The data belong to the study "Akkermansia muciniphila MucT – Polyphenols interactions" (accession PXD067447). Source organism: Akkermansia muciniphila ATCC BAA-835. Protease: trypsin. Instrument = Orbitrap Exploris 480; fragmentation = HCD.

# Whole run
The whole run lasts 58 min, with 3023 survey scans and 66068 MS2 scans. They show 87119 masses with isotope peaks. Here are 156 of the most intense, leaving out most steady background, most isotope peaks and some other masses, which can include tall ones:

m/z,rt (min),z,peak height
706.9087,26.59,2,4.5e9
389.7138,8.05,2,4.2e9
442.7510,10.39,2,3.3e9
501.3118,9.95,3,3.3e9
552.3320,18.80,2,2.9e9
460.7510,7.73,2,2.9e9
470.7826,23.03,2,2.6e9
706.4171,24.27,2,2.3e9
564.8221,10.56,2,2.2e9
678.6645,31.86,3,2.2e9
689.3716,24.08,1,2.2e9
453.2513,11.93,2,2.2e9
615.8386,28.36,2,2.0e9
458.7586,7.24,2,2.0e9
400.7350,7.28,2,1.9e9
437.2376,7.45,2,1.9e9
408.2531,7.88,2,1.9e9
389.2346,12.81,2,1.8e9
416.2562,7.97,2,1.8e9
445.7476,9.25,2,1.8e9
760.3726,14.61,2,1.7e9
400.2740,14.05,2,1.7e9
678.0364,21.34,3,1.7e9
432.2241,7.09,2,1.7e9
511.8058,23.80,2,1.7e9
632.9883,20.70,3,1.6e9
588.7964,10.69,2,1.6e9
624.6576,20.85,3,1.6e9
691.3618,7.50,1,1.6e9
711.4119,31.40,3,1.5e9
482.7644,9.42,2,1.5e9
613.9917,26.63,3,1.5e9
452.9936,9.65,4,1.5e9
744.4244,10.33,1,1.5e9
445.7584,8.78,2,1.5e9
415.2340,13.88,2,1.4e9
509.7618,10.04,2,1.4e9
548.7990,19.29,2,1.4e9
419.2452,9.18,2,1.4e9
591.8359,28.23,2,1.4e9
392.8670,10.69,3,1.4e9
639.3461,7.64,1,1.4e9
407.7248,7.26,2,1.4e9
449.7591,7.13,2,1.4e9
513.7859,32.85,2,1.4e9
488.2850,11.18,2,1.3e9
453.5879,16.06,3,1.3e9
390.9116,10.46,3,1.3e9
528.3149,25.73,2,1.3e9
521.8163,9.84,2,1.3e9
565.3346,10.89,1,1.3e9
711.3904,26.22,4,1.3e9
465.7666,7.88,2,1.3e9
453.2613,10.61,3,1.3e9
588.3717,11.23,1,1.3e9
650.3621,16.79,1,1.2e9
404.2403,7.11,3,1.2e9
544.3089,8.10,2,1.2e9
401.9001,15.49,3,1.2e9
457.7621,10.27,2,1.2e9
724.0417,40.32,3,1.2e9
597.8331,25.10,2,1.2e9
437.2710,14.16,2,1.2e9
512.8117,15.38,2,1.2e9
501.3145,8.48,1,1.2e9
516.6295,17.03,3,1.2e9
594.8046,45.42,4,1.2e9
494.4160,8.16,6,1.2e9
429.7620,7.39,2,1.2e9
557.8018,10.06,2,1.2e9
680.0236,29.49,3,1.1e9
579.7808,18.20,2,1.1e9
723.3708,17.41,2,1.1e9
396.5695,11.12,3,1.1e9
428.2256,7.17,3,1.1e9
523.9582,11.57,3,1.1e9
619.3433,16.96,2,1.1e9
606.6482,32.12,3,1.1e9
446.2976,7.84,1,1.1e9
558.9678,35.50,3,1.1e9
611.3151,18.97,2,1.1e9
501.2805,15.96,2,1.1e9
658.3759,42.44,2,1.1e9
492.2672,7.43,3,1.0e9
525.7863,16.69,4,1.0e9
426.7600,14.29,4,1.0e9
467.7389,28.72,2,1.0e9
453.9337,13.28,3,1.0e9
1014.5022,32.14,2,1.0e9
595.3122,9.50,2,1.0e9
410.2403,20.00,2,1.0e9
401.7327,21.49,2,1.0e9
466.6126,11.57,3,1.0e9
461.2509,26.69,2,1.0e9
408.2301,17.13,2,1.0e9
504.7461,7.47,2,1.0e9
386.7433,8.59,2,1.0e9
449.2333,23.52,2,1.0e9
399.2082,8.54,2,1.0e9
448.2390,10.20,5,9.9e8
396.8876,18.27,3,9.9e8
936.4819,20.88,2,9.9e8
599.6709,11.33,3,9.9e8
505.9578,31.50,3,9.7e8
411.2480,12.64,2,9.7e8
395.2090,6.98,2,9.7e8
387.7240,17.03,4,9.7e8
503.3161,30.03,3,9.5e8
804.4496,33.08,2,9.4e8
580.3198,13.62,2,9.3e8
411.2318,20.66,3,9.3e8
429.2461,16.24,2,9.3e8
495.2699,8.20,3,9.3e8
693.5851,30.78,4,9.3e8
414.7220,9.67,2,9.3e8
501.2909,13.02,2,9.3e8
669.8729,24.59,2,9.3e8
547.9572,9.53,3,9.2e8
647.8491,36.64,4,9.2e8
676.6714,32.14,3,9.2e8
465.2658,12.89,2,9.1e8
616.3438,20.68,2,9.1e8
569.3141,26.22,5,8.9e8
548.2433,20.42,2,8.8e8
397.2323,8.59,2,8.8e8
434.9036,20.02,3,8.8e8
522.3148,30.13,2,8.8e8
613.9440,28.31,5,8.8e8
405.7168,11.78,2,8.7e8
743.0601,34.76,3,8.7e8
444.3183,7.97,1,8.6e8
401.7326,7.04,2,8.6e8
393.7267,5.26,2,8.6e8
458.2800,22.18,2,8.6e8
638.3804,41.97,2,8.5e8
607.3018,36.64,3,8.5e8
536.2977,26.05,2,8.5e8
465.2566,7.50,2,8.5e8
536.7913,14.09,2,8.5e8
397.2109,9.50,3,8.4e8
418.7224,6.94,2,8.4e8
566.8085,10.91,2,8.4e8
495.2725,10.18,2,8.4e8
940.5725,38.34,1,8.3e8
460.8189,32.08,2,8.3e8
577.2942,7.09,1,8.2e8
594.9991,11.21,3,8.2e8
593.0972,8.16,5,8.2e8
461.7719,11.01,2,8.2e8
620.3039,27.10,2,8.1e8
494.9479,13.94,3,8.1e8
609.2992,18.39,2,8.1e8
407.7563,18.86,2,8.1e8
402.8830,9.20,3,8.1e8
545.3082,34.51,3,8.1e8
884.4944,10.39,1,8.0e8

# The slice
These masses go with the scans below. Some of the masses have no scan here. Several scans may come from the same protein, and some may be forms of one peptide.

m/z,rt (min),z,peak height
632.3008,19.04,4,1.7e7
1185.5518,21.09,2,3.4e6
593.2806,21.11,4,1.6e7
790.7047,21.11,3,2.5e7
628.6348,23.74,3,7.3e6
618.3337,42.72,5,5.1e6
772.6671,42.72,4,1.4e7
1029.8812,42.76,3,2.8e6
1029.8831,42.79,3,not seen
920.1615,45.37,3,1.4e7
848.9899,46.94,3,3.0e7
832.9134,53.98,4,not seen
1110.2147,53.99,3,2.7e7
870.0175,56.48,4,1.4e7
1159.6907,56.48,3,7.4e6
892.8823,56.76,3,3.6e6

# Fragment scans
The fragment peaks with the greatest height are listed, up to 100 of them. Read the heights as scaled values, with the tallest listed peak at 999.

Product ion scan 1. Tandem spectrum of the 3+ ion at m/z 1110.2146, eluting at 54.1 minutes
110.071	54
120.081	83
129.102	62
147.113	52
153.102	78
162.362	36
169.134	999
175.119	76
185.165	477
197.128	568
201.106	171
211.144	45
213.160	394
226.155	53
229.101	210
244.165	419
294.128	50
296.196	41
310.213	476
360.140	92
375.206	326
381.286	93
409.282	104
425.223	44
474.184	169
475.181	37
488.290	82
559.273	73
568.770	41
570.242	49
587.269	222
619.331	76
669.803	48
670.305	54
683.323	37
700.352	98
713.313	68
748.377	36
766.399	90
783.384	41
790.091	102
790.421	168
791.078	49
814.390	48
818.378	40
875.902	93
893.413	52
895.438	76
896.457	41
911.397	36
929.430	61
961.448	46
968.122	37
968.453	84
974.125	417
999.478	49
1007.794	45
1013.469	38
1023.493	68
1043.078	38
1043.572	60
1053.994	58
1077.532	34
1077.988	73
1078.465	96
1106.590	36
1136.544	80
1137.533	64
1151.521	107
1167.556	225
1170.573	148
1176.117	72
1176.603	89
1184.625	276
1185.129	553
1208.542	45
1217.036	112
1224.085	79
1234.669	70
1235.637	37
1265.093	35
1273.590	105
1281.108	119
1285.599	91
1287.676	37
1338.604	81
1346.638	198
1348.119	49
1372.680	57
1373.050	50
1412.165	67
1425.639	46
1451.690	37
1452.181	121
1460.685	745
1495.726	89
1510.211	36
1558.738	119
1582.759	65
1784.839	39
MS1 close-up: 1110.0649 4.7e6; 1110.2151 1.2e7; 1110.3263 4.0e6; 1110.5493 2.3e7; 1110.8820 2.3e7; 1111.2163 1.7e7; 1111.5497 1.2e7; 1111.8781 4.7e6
Interpreted peaks: 147.11 -> y1 | 244.17 -> y2 | 375.21 -> y3 | 488.29 -> y4 | 619.33 -> y5 | 766.40 -> y6 | 895.44 -> y7 | 1023.49 -> y8 | 1170.57 -> y9 | 1285.60 -> y10 | 1495.73 -> y12 | 748.38 -> y12++ | 1582.76 -> y13 | 1784.84 -> y15 | 961.45 -> y16++ | 1053.99 -> y19++ | 1167.56 -> y21++ | 1224.09 -> y22++ | 1281.11 -> y23++ | 1346.64 -> y24++ | 1412.17 -> y25++ | 1460.69 -> y26++ | 1510.21 -> y27++ | 1558.74 -> y28++ | 213.16 -> b2 | 310.21 -> b3 | 409.28 -> b4 | 129.10 -> y1-H2O | 226.16 -> y2-H2O | 783.38 -> y13-NH3++ | 1451.69 -> y26-H2O++ | 1452.18 -> y26-NH3++ | 1273.59 -> b24-NH3++ | 185.17 -> a2 | 381.29 -> a4 | 169.13 -> internal PV-CO | 197.13 -> internal PV | 201.11 -> internal PM-CO | 211.14 -> internal LP | 229.10 -> internal PM | 360.14 -> internal PMM | 425.22 -> internal PVPM | 474.18 -> internal PMMN | 587.27 -> internal PMMNI | 670.31 -> internal PVPMMN | 700.35 -> internal PMMNII | 110.07 -> Imm-H | 120.08 -> Imm-F
Putative peptide: VLPVPMMNIINGGAHSDSPIDFQEFMIMPK (secure, 99%)

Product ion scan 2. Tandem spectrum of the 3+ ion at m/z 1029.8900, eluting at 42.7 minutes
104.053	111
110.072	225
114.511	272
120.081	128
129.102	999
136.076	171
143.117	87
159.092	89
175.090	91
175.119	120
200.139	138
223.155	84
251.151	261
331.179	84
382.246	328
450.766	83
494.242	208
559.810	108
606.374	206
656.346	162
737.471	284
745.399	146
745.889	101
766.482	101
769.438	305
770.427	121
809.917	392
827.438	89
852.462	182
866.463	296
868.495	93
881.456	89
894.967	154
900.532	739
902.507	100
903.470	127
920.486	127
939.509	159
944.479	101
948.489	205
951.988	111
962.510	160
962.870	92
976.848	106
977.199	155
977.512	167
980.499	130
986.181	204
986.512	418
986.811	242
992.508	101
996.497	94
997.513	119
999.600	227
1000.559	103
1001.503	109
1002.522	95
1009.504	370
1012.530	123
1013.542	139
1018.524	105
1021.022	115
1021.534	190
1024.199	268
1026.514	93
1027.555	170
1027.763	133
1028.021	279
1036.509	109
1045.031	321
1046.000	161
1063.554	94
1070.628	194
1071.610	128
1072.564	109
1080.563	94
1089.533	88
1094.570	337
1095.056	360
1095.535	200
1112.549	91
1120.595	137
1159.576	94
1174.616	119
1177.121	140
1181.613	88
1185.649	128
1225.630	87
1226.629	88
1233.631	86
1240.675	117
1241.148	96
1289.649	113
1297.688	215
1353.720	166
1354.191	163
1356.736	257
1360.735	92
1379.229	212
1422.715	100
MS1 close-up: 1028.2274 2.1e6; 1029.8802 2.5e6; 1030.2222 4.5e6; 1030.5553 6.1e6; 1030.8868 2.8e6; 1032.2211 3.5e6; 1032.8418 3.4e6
Interpreted peaks: 382.25 -> y3 | 737.47 -> y7 | 900.53 -> y8 | 450.77 -> y8++ | 999.60 -> y9 | 1070.63 -> y10 | 1185.65 -> y11 | 1356.74 -> y13 | 1063.55 -> y19++ | 1240.68 -> y22++ | 1297.69 -> y23++ | 1379.23 -> y24++ | 331.18 -> b3 | 494.24 -> b4 | 962.51 -> b8 | 559.81 -> b9++ | 1360.74 -> b11 | 745.40 -> b12++ | 809.92 -> b13++ | 866.46 -> b14++ | 894.97 -> b15++ | 951.99 -> b16++ | 1009.50 -> b17++ | 1045.03 -> b18++ | 1094.57 -> b19++ | 1353.72 -> b24++ | 1036.51 -> b18-NH3++ | 175.09 -> a2 | 1024.20 -> parent-NH3+++ | 104.05 -> Imm-M | 110.07 -> Imm-H | 136.08 -> Imm-Y
Putative peptide: MAKYNQLLRIEEELGNDAVYGGKIHIL (probable, 90%)

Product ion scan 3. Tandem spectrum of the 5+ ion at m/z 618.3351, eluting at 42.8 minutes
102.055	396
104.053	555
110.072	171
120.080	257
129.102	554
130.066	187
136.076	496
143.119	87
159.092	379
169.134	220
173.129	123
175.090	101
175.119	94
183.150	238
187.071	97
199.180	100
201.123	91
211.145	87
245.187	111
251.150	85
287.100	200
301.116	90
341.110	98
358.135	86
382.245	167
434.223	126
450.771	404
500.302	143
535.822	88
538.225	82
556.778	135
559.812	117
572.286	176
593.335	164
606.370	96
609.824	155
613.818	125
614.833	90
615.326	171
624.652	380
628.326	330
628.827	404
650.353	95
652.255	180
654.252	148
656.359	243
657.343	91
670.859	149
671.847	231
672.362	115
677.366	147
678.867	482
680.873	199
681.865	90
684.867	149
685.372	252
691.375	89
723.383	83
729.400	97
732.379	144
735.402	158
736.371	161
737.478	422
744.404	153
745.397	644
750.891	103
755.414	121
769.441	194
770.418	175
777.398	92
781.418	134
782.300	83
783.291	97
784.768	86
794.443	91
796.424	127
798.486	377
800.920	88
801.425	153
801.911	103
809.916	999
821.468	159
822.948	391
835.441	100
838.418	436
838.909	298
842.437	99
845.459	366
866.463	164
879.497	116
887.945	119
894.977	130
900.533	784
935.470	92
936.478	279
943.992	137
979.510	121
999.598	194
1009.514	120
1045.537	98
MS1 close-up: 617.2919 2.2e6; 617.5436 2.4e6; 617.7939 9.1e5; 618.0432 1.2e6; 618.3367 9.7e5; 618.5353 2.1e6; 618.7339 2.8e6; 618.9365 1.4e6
Same neutral mass as scan 2, in a different charge state and at about the same time. The peaks in common include that scan's b13++, b14++, b15++, b17++, y3, y8, y8++ and y9.
Interpreted peaks: 245.19 -> y2 | 382.25 -> y3 | 900.53 -> y8 | 450.77 -> y8++ | 999.60 -> y9 | 500.30 -> y9++ | 535.82 -> y10++ | 593.34 -> y11++ | 650.35 -> y12++ | 678.87 -> y13++ | 735.40 -> y14++ | 657.34 -> y18+++ | 784.77 -> y21+++ | 559.81 -> b9++ | 680.87 -> b11++ | 745.40 -> b12++ | 809.92 -> b13++ | 866.46 -> b14++ | 894.98 -> b15++ | 1009.51 -> b17++ | 672.36 -> b11-NH3++ | 800.92 -> b13-H2O++ | 175.09 -> a2 | 287.10 -> internal GND | 301.12 -> internal NDA | 358.14 -> internal GNDA | 102.06 -> Imm-E | 104.05 -> Imm-M | 110.07 -> Imm-H | 136.08 -> Imm-Y | 801.43 -> b13-H2O++ isotope
Putative peptide: MAKYNQLLRIEEELGNDAVYGGKIHIL (secure, 99%)

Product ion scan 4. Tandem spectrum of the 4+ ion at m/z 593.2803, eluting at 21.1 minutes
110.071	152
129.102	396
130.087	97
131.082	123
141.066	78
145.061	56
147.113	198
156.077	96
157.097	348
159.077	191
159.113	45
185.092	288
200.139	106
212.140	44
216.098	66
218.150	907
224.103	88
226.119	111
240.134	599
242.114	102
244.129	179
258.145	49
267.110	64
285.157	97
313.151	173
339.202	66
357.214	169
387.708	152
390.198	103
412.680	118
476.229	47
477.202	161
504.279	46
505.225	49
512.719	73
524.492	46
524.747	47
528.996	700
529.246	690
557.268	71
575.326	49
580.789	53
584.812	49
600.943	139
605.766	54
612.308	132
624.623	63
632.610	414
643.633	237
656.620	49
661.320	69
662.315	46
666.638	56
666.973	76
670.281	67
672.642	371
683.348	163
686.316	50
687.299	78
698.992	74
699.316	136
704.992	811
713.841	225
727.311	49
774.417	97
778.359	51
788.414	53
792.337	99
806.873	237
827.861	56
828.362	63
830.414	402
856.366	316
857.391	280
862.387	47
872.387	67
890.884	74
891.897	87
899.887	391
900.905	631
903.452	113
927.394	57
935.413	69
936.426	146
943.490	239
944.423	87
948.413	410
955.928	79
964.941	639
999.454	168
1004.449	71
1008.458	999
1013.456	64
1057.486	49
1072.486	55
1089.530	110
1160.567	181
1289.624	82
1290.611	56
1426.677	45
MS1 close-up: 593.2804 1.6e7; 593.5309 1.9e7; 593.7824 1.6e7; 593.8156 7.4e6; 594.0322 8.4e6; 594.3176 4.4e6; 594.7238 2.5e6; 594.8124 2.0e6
Interpreted peaks: 147.11 -> y1 | 218.15 -> y2 | 390.20 -> y4 | 505.23 -> y5 | 661.32 -> y6 | 774.42 -> y7 | 387.71 -> y7++ | 903.45 -> y8 | 1089.53 -> y9 | 1160.57 -> y10 | 580.79 -> y10++ | 1289.62 -> y11 | 1426.68 -> y12 | 713.84 -> y12++ | 476.23 -> y12+++ | 778.36 -> y13++ | 806.87 -> y14++ | 857.39 -> y15++ | 900.91 -> y16++ | 600.94 -> y16+++ | 936.43 -> y17++ | 624.62 -> y17+++ | 964.94 -> y18++ | 643.63 -> y18+++ | 1008.46 -> y19++ | 672.64 -> y19+++ | 704.99 -> y20+++ | 529.00 -> y20++++ | 159.08 -> b2 | 258.15 -> b3 | 944.42 -> b11 | 605.77 -> b13++ | 129.10 -> y1-H2O | 130.09 -> y1-NH3 | 200.14 -> y2-H2O | 891.90 -> y16-H2O++ | 955.93 -> y18-H2O++ | 999.45 -> y19-H2O++ | 141.07 -> b2-H2O | 240.13 -> b3-H2O | 131.08 -> a2 | 145.06 -> internal SG | 157.10 -> internal PS-CO | 185.09 -> internal PS | 216.10 -> internal SGA | 224.10 -> internal PSG-H2O | 242.11 -> internal PSG | 267.11 -> internal EH | 313.15 -> internal PSGA | 110.07 -> Imm-H | 529.25 -> y20++++ isotope
Putative peptide: ASVPSGASTGEHEAWELRDGDAK (secure, 99%)

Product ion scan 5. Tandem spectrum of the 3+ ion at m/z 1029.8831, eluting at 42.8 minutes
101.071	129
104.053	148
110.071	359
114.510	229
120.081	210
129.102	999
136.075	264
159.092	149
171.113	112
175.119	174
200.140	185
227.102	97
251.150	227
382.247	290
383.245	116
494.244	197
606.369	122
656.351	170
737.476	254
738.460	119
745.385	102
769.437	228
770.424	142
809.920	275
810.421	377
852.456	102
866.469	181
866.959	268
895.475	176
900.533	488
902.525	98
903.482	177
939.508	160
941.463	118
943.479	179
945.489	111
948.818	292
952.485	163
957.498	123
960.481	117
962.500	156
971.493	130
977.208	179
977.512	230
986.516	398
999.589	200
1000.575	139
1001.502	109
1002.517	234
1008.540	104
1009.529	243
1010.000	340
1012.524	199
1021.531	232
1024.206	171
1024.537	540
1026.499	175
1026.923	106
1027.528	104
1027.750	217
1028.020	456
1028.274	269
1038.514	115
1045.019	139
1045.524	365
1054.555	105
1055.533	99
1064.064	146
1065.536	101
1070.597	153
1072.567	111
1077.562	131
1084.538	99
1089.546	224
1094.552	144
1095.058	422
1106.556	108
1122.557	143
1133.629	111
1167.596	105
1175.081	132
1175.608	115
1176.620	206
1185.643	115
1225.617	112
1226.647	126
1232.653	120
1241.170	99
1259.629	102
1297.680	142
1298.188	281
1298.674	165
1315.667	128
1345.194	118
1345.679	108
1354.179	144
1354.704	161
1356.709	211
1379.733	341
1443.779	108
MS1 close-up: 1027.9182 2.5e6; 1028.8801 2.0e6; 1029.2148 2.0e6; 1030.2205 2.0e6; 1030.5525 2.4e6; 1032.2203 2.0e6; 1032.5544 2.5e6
The same neutral mass as scan 3, at another charge and at about the same time. Recurring here: that scan's b12++, b13++, b14++, y3, y8 and y9.
Interpreted peaks: 382.25 -> y3 | 737.48 -> y7 | 900.53 -> y8 | 999.59 -> y9 | 1185.64 -> y11 | 1356.71 -> y13 | 1297.68 -> y23++ | 494.24 -> b4 | 962.50 -> b8 | 745.39 -> b12++ | 809.92 -> b13++ | 866.47 -> b14++ | 1045.02 -> b18++ | 1094.55 -> b19++ | 1054.56 -> y19-H2O++ | 945.49 -> b8-NH3 | 943.48 -> b16-NH3++ | 1167.60 -> b20-NH3++ | 1345.19 -> b24-NH3++ | 1024.21 -> parent-NH3+++ | 101.07 -> Imm-Q | 104.05 -> Imm-M | 110.07 -> Imm-H | 136.08 -> Imm-Y | 810.42 -> b13++ isotope | 1024.54 -> parent-NH3+++ isotope | 1298.19 -> y23++ isotope
Putative peptide: MAKYNQLLRIEEELGNDAVYGGKIHIL (probable, 90%)

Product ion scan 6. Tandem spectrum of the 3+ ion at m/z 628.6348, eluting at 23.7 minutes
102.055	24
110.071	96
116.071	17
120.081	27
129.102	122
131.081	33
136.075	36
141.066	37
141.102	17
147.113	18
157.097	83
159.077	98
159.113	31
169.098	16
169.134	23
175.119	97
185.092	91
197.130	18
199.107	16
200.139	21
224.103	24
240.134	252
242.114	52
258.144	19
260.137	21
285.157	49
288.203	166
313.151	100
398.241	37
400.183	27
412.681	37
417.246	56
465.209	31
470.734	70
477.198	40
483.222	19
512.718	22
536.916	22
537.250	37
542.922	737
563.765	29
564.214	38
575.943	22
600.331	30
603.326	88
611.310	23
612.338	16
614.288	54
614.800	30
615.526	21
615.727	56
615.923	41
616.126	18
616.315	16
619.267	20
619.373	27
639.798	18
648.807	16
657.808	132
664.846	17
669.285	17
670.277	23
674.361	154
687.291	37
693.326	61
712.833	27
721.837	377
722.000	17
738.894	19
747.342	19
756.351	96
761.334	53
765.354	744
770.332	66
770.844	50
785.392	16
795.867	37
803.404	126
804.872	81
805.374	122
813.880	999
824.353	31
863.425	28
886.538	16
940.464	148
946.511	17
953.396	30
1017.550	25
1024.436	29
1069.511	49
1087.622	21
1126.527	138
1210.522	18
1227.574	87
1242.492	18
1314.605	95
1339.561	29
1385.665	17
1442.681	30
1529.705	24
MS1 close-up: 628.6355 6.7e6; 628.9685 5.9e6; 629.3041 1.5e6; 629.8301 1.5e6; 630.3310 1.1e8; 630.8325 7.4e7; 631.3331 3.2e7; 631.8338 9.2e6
Against scan 4, this peptide measures about 486.21 Da lighter. Recurring here: that scan's b2 and b3. Shifted by that mass: scan 4's y7 to 288.20 (y2 here), y8 to 417.25 (y3 here), y9 to 603.33 (y4 here), y10 to 674.36 (y5 here), y11 to 803.40 (y6 here).
Interpreted peaks: 175.12 -> y1 | 288.20 -> y2 | 417.25 -> y3 | 603.33 -> y4 | 674.36 -> y5 | 803.40 -> y6 | 940.46 -> y7 | 470.73 -> y7++ | 1069.51 -> y8 | 1126.53 -> y9 | 563.77 -> y9++ | 1227.57 -> y10 | 614.29 -> y10++ | 1314.61 -> y11 | 657.81 -> y11++ | 693.33 -> y12++ | 1442.68 -> y13 | 721.84 -> y13++ | 1529.71 -> y14 | 765.35 -> y14++ | 813.88 -> y15++ | 542.92 -> y15+++ | 575.94 -> y16+++ | 159.08 -> b2 | 258.14 -> b3 | 1210.52 -> b13 | 785.39 -> y6-H2O | 648.81 -> y11-H2O++ | 712.83 -> y13-H2O++ | 756.35 -> y14-H2O++ | 804.87 -> y15-H2O++ | 805.37 -> y15-NH3++ | 141.07 -> b2-H2O | 240.13 -> b3-H2O | 131.08 -> a2 | 157.10 -> internal PS-CO | 169.13 -> internal VP-CO | 185.09 -> internal PS | 197.13 -> internal VP | 224.10 -> internal PSG-H2O | 242.11 -> internal PSG | 313.15 -> internal PSGA | 400.18 -> internal PSGAS | 102.06 -> Imm-E | 110.07 -> Imm-H
Putative peptide: ASVPSGASTGEHEAWELR (secure, 99%)

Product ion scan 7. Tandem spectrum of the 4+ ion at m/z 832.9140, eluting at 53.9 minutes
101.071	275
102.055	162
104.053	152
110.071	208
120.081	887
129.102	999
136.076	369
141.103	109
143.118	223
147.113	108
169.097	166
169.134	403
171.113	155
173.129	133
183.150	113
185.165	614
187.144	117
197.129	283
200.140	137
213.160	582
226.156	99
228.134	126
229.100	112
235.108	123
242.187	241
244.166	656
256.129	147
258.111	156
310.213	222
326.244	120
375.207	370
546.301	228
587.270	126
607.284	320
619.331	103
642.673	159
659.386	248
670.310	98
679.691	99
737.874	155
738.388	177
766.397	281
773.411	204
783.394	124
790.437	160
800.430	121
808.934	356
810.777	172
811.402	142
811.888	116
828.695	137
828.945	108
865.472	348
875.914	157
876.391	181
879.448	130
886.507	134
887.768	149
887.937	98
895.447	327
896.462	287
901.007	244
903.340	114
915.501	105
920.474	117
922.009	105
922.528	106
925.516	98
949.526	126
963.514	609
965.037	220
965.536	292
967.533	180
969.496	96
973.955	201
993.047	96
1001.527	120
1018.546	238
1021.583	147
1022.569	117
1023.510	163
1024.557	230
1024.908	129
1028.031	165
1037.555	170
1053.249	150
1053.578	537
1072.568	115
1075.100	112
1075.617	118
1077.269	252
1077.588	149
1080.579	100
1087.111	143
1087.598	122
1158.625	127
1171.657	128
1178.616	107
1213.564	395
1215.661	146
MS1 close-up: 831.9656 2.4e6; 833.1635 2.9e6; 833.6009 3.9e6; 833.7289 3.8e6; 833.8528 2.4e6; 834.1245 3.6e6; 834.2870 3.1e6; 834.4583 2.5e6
The same neutral mass as scan 1, in a different charge state and at about the same time. Shared peaks include that scan's b3, y1, y2, y3, y5, y6, y7 and y8.
Interpreted peaks: 147.11 -> y1 | 244.17 -> y2 | 375.21 -> y3 | 619.33 -> y5 | 766.40 -> y6 | 895.45 -> y7 | 1023.51 -> y8 | 213.16 -> b2 | 310.21 -> b3 | 129.10 -> y1-H2O | 226.16 -> y2-H2O | 185.17 -> a2 | 587.27 -> internal PMMNI | 670.31 -> internal PVPMMN | 101.07 -> Imm-Q | 102.06 -> Imm-E | 104.05 -> Imm-M | 110.07 -> Imm-H | 120.08 -> Imm-F
Putative peptide: VLPVPMMNIINGGAHSDSPIDFQEFMIMPK (probable, 90%)

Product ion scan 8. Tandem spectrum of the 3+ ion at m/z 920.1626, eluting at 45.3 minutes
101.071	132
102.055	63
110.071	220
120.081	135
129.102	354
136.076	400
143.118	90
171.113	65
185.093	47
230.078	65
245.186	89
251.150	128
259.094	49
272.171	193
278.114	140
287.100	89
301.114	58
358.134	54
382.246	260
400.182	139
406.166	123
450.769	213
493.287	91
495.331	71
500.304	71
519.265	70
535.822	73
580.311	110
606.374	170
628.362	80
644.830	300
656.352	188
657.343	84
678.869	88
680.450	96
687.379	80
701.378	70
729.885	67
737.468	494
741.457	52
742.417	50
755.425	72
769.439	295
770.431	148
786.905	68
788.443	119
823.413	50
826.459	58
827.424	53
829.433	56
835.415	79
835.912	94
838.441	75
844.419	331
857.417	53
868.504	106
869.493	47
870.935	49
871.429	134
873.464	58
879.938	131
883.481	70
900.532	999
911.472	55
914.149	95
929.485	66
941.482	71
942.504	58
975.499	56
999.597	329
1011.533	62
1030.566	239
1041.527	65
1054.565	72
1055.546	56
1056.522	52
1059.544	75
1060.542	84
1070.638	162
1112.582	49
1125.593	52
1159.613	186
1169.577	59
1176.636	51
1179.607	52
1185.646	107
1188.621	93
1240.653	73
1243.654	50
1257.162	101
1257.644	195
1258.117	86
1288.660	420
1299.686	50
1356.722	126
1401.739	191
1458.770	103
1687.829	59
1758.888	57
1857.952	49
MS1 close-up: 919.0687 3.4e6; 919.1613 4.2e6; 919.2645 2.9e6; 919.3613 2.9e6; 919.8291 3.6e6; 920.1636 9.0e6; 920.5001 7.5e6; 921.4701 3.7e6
Interpreted peaks: 245.19 -> y2 | 382.25 -> y3 | 495.33 -> y4 | 680.45 -> y6 | 737.47 -> y7 | 900.53 -> y8 | 450.77 -> y8++ | 999.60 -> y9 | 500.30 -> y9++ | 1070.64 -> y10 | 535.82 -> y10++ | 1356.72 -> y13 | 678.87 -> y13++ | 278.11 -> b2 | 788.44 -> b6 | 1030.57 -> b8 | 1159.61 -> b9 | 580.31 -> b9++ | 1288.66 -> b10 | 644.83 -> b10++ | 1401.74 -> b11 | 701.38 -> b11++ | 1458.77 -> b12 | 729.89 -> b12++ | 786.91 -> b13++ | 1687.83 -> b14 | 844.42 -> b14++ | 1758.89 -> b15 | 879.94 -> b15++ | 1857.95 -> b16 | 1188.62 -> b21++ | 1054.57 -> y19-H2O++ | 770.43 -> b6-H2O | 835.42 -> b14-H2O++ | 835.91 -> b14-NH3++ | 870.94 -> b15-H2O++ | 871.43 -> b15-NH3++ | 1179.61 -> b21-H2O++ | 914.15 -> parent-NH3+++ | 143.12 -> internal LG-CO | 171.11 -> internal LG | 230.08 -> internal ND | 251.15 -> internal IH | 259.09 -> internal EE | 287.10 -> internal GND | 301.11 -> internal NDA | 358.13 -> internal GNDA | 400.18 -> internal LGND | 101.07 -> Imm-Q | 102.06 -> Imm-E | 110.07 -> Imm-H | 136.08 -> Imm-Y
Putative peptide: YNQLLRIEEELGNDAVYGGKIHIL as its M+1 isotope (probable, 90%)

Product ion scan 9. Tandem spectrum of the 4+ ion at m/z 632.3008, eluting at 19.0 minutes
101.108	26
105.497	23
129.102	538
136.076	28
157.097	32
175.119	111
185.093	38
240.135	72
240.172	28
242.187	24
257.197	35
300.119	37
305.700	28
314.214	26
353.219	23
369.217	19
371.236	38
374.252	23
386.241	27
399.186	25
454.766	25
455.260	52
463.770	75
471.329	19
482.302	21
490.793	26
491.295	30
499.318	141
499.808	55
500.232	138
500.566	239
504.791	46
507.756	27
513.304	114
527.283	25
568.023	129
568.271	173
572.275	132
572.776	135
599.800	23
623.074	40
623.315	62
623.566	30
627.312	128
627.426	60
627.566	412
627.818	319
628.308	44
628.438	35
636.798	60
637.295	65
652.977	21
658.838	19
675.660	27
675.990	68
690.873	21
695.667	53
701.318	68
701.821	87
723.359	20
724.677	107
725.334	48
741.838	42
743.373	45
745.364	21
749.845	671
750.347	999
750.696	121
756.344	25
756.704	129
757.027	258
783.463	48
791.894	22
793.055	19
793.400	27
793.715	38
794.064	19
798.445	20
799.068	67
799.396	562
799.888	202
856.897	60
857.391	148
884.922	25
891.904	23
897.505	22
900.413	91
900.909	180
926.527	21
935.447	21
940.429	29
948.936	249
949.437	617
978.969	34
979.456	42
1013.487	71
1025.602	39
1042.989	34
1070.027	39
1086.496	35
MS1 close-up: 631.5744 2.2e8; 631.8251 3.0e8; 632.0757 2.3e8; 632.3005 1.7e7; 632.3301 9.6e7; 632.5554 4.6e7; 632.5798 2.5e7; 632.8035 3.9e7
Compared with scan 4, the neutral mass is about 156.08 Da heavier. Shifted by that mass, divided by the ion's charge: that scan's y10++ to 658.84 (y11++ here), y12++ to 791.89 (y13++ here), y14++ to 884.92 (y15++ here), y15++ to 935.45 (y16++ here), y16++ to 978.97 (y17++ here).
Interpreted peaks: 175.12 -> y1 | 374.25 -> y3 | 623.32 -> y10++ | 658.84 -> y11++ | 723.36 -> y12++ | 791.89 -> y13++ | 884.92 -> y15++ | 935.45 -> y16++ | 978.97 -> y17++ | 652.98 -> y17+++ | 1042.99 -> y19++ | 695.67 -> y19+++ | 1086.50 -> y20++ | 724.68 -> y20+++ | 757.03 -> y21+++ | 568.02 -> y21++++ | 240.14 -> b3-H2O | 725.33 -> b15-H2O++ | 101.11 -> Imm-K | 568.27 -> y21++++ isotope
Putative peptide: ASVPSGASTGEHEAWELRDGDAKR (probable, 90%)
Probable second peptide in the scan: KKEIKPSDVPEEERDYYLER [z=4] - 257.20 -> b2 | 386.24 -> b3 | 743.37 -> y5 | 926.53 -> b8 | 1025.60 -> b9

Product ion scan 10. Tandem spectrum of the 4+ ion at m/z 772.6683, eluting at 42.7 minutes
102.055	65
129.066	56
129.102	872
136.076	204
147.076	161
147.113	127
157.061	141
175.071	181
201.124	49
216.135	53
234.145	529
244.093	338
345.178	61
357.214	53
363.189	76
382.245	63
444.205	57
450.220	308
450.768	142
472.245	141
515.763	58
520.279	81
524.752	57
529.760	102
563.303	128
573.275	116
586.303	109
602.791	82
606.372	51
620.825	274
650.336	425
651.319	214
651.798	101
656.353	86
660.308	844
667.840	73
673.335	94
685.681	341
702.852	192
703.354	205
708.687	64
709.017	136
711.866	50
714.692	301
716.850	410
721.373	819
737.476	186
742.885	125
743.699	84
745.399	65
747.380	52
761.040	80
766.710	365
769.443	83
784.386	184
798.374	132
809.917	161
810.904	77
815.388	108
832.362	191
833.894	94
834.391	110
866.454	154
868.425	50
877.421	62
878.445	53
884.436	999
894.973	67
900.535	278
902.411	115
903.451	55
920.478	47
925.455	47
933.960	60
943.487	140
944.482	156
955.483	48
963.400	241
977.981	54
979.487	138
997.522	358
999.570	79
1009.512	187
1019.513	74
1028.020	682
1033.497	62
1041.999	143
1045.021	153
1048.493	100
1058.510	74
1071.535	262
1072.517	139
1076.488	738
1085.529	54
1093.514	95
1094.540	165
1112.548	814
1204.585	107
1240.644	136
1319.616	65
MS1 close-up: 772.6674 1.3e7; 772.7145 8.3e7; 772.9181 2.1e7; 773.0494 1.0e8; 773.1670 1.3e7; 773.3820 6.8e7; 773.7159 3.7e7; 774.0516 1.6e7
The same neutral mass as scan 2, at another charge and at about the same time. Recurring here: scan 2's b14++, b15++, b17++, b18++, y3, y7, y8 and y8++.
Interpreted peaks: 382.25 -> y3 | 737.48 -> y7 | 900.54 -> y8 | 450.77 -> y8++ | 745.40 -> b12++ | 809.92 -> b13++ | 866.45 -> b14++ | 894.97 -> b15++ | 1009.51 -> b17++ | 673.34 -> b17+++ | 1045.02 -> b18++ | 1094.54 -> b19++ | 784.39 -> b20+++ | 1204.59 -> b21++ | 943.49 -> b16-NH3++ | 102.06 -> Imm-E | 136.08 -> Imm-Y
Putative peptide: MAKYNQLLRIEEELGNDAVYGGKIHIL (probable, 90%)
Probable second peptide in the scan: SSSPAMRDMLKDLYASISESK [z=3] - 147.11 -> y1 | 175.07 -> b2 | 234.15 -> y2 | 363.19 -> y3 | 450.22 -> y4 | 563.30 -> y5 | 650.34 -> y6 | 721.37 -> y7 | 832.36 -> b8 | 884.44 -> y8 | 963.40 -> b9 | 997.52 -> y9 | 1076.49 -> b10 | 1112.55 -> y10 | 1240.64 -> y11 | 1319.62 -> b12

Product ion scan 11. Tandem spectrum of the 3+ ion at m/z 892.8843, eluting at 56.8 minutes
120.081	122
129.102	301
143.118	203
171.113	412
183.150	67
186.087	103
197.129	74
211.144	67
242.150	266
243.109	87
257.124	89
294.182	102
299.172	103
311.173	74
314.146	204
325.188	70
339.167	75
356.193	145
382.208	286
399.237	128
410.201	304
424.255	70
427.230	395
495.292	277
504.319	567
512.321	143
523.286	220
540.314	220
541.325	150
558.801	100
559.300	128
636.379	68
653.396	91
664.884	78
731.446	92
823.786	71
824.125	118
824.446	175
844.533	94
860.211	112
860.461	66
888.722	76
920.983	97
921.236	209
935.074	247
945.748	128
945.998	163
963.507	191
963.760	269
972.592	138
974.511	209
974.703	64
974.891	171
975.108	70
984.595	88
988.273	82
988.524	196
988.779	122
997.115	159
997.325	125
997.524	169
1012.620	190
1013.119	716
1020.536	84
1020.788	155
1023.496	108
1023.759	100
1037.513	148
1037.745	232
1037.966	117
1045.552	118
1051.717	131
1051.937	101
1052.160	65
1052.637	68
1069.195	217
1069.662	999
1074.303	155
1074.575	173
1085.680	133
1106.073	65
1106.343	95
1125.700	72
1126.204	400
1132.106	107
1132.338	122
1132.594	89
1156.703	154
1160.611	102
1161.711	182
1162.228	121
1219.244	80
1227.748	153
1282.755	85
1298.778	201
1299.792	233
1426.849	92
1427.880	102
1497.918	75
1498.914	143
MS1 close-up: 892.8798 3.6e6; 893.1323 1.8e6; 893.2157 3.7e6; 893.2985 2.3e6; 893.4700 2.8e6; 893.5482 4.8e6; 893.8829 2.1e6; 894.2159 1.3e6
Interpreted peaks: 294.18 -> y2 | 504.32 -> y4 | 731.45 -> y6 | 844.53 -> y7 | 972.59 -> y8 | 1085.68 -> y9 | 1156.70 -> y10 | 1227.75 -> y11 | 1298.78 -> y12 | 1497.92 -> y14 | 1012.62 -> y20++ | 1125.70 -> y22++ | 171.11 -> b2 | 242.15 -> b3 | 356.19 -> b4 | 427.23 -> b5 | 540.31 -> b6 | 653.40 -> b7 | 129.10 -> y1-H2O | 975.11 -> y19-H2O++ | 339.17 -> b4-NH3 | 410.20 -> b5-NH3 | 523.29 -> b6-NH3 | 636.38 -> b7-NH3 | 1161.71 -> b13-H2O | 143.12 -> a2 | 399.24 -> a5 | 512.32 -> a6 | 243.11 -> internal GAN | 257.12 -> internal ANA | 299.17 -> internal NAI | 314.15 -> internal GANA | 325.19 -> internal NLP | 120.08 -> Imm-F | 1299.79 -> y12 isotope
Putative peptide: LGANAILGVSLAVAKAAAIQLNLPLFK (probable, 90%)

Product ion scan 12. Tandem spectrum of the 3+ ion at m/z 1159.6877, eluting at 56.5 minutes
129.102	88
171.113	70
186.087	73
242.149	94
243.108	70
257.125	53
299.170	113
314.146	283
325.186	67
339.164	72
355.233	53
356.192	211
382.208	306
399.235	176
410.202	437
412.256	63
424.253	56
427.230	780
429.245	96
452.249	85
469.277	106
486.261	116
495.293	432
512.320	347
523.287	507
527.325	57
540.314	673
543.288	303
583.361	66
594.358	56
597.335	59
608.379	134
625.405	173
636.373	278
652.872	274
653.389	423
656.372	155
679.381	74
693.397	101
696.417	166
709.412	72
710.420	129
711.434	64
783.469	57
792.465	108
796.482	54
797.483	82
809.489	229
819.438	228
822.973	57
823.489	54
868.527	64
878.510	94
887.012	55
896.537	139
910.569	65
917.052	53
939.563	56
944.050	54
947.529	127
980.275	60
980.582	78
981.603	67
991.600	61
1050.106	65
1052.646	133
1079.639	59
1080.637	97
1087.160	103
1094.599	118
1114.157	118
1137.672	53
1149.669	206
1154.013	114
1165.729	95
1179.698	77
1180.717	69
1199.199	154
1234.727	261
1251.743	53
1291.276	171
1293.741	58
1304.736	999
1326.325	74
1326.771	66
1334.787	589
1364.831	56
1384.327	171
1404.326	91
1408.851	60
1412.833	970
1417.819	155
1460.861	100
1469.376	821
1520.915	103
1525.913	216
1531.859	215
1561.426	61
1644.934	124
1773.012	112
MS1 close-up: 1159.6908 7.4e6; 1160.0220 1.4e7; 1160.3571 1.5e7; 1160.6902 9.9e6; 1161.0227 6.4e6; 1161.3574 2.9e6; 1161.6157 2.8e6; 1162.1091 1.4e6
Compared with scan 11, the neutral mass is about 800.41 Da heavier. Shared peaks include that scan's b2, b3, b4, b5, b6 and b7. Moved by the same mass: scan 11's y2 to 1094.60 (y10 here), y4 to 1304.74 (y12 here), y6 to 1531.86 (y14 here), y7 to 1644.93 (y15 here), y8 to 1773.01 (y16 here).
Interpreted peaks: 429.25 -> y4 | 486.26 -> y5 | 543.29 -> y6 | 656.37 -> y7 | 819.44 -> y8 | 947.53 -> y9 | 1094.60 -> y10 | 1304.74 -> y12 | 652.87 -> y12++ | 1417.82 -> y13 | 709.41 -> y13++ | 1531.86 -> y14 | 1644.93 -> y15 | 822.97 -> y15++ | 1773.01 -> y16 | 887.01 -> y16++ | 1050.11 -> y20++ | 1114.16 -> y21++ | 1149.67 -> y22++ | 1199.20 -> y23++ | 1234.73 -> y24++ | 1291.28 -> y25++ | 1334.79 -> y26++ | 1384.33 -> y27++ | 1412.83 -> y28++ | 1469.38 -> y29++ | 1525.91 -> y30++ | 1561.43 -> y31++ | 171.11 -> b2 | 242.15 -> b3 | 356.19 -> b4 | 427.23 -> b5 | 540.31 -> b6 | 653.39 -> b7 | 710.42 -> b8 | 809.49 -> b9 | 1080.64 -> b12 | 1179.70 -> b13 | 1520.92 -> b17 | 796.48 -> b18++ | 917.05 -> b20++ | 1087.16 -> b23++ | 129.10 -> y1-H2O | 1404.33 -> y28-NH3++ | 1460.86 -> y29-NH3++ | 339.16 -> b4-NH3 | 410.20 -> b5-NH3 | 523.29 -> b6-NH3 | 636.37 -> b7-NH3 | 693.40 -> b8-NH3 | 792.47 -> b9-NH3 | 878.51 -> b10-H2O | 991.60 -> b11-H2O | 399.24 -> a5 | 512.32 -> a6 | 625.41 -> a7 | 1052.65 -> a12 | 1154.01 -> parent-NH3+++ | 186.09 -> internal AN | 243.11 -> internal GAN | 257.13 -> internal ANA | 299.17 -> internal NAI | 314.15 -> internal GANA | 325.19 -> internal NLP | 355.23 -> internal IQL | 412.26 -> internal NAIL | 469.28 -> internal IQLN
Putative peptide: LGANAILGVSLAVAKAAAIQLNLPLFKYLGGPNAK (secure, 99%)

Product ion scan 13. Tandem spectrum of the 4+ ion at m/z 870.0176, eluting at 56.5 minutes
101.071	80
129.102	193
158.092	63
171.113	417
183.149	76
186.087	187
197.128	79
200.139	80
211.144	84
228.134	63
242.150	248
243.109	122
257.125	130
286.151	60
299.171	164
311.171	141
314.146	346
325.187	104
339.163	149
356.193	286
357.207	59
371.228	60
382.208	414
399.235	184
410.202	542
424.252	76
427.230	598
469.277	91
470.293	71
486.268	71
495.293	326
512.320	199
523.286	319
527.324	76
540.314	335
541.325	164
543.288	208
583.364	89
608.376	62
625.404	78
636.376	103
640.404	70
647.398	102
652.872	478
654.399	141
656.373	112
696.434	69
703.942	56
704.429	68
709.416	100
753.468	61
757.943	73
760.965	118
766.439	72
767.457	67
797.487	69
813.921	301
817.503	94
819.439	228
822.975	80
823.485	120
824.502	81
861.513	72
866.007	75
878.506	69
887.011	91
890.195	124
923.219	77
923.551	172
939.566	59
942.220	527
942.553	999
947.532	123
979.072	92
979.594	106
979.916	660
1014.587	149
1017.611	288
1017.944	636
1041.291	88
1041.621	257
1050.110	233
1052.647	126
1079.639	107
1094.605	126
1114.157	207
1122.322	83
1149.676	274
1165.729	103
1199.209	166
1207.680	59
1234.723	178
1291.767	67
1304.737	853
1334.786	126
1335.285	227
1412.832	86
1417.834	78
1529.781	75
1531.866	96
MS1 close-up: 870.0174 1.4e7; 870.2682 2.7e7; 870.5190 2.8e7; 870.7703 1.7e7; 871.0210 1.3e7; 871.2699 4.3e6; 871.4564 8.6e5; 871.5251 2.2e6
Same neutral mass as scan 12, at another charge and at about the same time. Recurring here: that scan's y16++, y20++, y21++, y22++, y23++, y24++, y26++ and y28++.
Interpreted peaks: 486.27 -> y5 | 543.29 -> y6 | 656.37 -> y7 | 819.44 -> y8 | 947.53 -> y9 | 1094.61 -> y10 | 1207.68 -> y11 | 1304.74 -> y12 | 652.87 -> y12++ | 1417.83 -> y13 | 709.42 -> y13++ | 1531.87 -> y14 | 766.44 -> y14++ | 822.98 -> y15++ | 887.01 -> y16++ | 979.07 -> y18++ | 1014.59 -> y19++ | 1050.11 -> y20++ | 1114.16 -> y21++ | 1149.68 -> y22++ | 1199.21 -> y23++ | 1234.72 -> y24++ | 823.49 -> y24+++ | 1334.79 -> y26++ | 890.20 -> y26+++ | 923.22 -> y27+++ | 1412.83 -> y28++ | 942.22 -> y28+++ | 979.92 -> y29+++ | 1017.61 -> y30+++ | 1041.29 -> y31+++ | 171.11 -> b2 | 242.15 -> b3 | 356.19 -> b4 | 427.23 -> b5 | 540.31 -> b6 | 760.97 -> b17++ | 129.10 -> y1-H2O | 200.14 -> y2-H2O | 339.16 -> b4-NH3 | 410.20 -> b5-NH3 | 523.29 -> b6-NH3 | 636.38 -> b7-NH3 | 878.51 -> b10-H2O | 399.24 -> a5 | 512.32 -> a6 | 158.09 -> internal AN-CO | 183.15 -> internal LP-CO | 186.09 -> internal AN | 211.14 -> internal LP | 228.13 -> internal LN | 243.11 -> internal GAN | 257.13 -> internal ANA | 299.17 -> internal NAI | 314.15 -> internal GANA | 325.19 -> internal NLP | 371.23 -> internal VSLA | 469.28 -> internal IQLN | 101.07 -> Imm-Q | 923.55 -> y27+++ isotope | 942.55 -> y28+++ isotope | 1017.94 -> y30+++ isotope | 1041.62 -> y31+++ isotope | 1335.29 -> y26++ isotope
Putative peptide: LGANAILGVSLAVAKAAAIQLNLPLFKYLGGPNAK (secure, 99%)

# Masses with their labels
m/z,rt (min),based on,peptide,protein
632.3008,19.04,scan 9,ASVPSGASTGEHEAWELRDGDAKR,eno
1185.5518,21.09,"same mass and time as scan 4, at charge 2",ASVPSGASTGEHEAWELRDGDAK,eno
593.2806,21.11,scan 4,ASVPSGASTGEHEAWELRDGDAK,eno
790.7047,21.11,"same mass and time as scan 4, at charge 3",ASVPSGASTGEHEAWELRDGDAK,eno
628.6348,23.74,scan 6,ASVPSGASTGEHEAWELR,eno
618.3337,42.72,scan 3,MAKYNQLLRIEEELGNDAVYGGKIHIL,eno
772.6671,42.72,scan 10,MAKYNQLLRIEEELGNDAVYGGKIHIL,eno
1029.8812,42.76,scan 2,MAKYNQLLRIEEELGNDAVYGGKIHIL,eno
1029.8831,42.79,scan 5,MAKYNQLLRIEEELGNDAVYGGKIHIL,eno
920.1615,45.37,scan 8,YNQLLRIEEELGNDAVYGGKIHIL as its M+1 isotope,eno
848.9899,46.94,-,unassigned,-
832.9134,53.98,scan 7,VLPVPMMNIINGGAHSDSPIDFQEFMIMPK,eno
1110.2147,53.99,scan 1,VLPVPMMNIINGGAHSDSPIDFQEFMIMPK,eno
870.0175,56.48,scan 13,LGANAILGVSLAVAKAAAIQLNLPLFKYLGGPNAK,eno
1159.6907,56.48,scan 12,LGANAILGVSLAVAKAAAIQLNLPLFKYLGGPNAK,eno
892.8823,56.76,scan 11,LGANAILGVSLAVAKAAAIQLNLPLFK,eno

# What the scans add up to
- Scans 1, 2, 3, 4, 5, 6, 7, 8, 9, 10, 11, 12 and 13: 8 peptides of Enolase (eno, A0AAX0WI26). These scans cover residues 37-60, 108-172 and 403-429 of its 429 residues.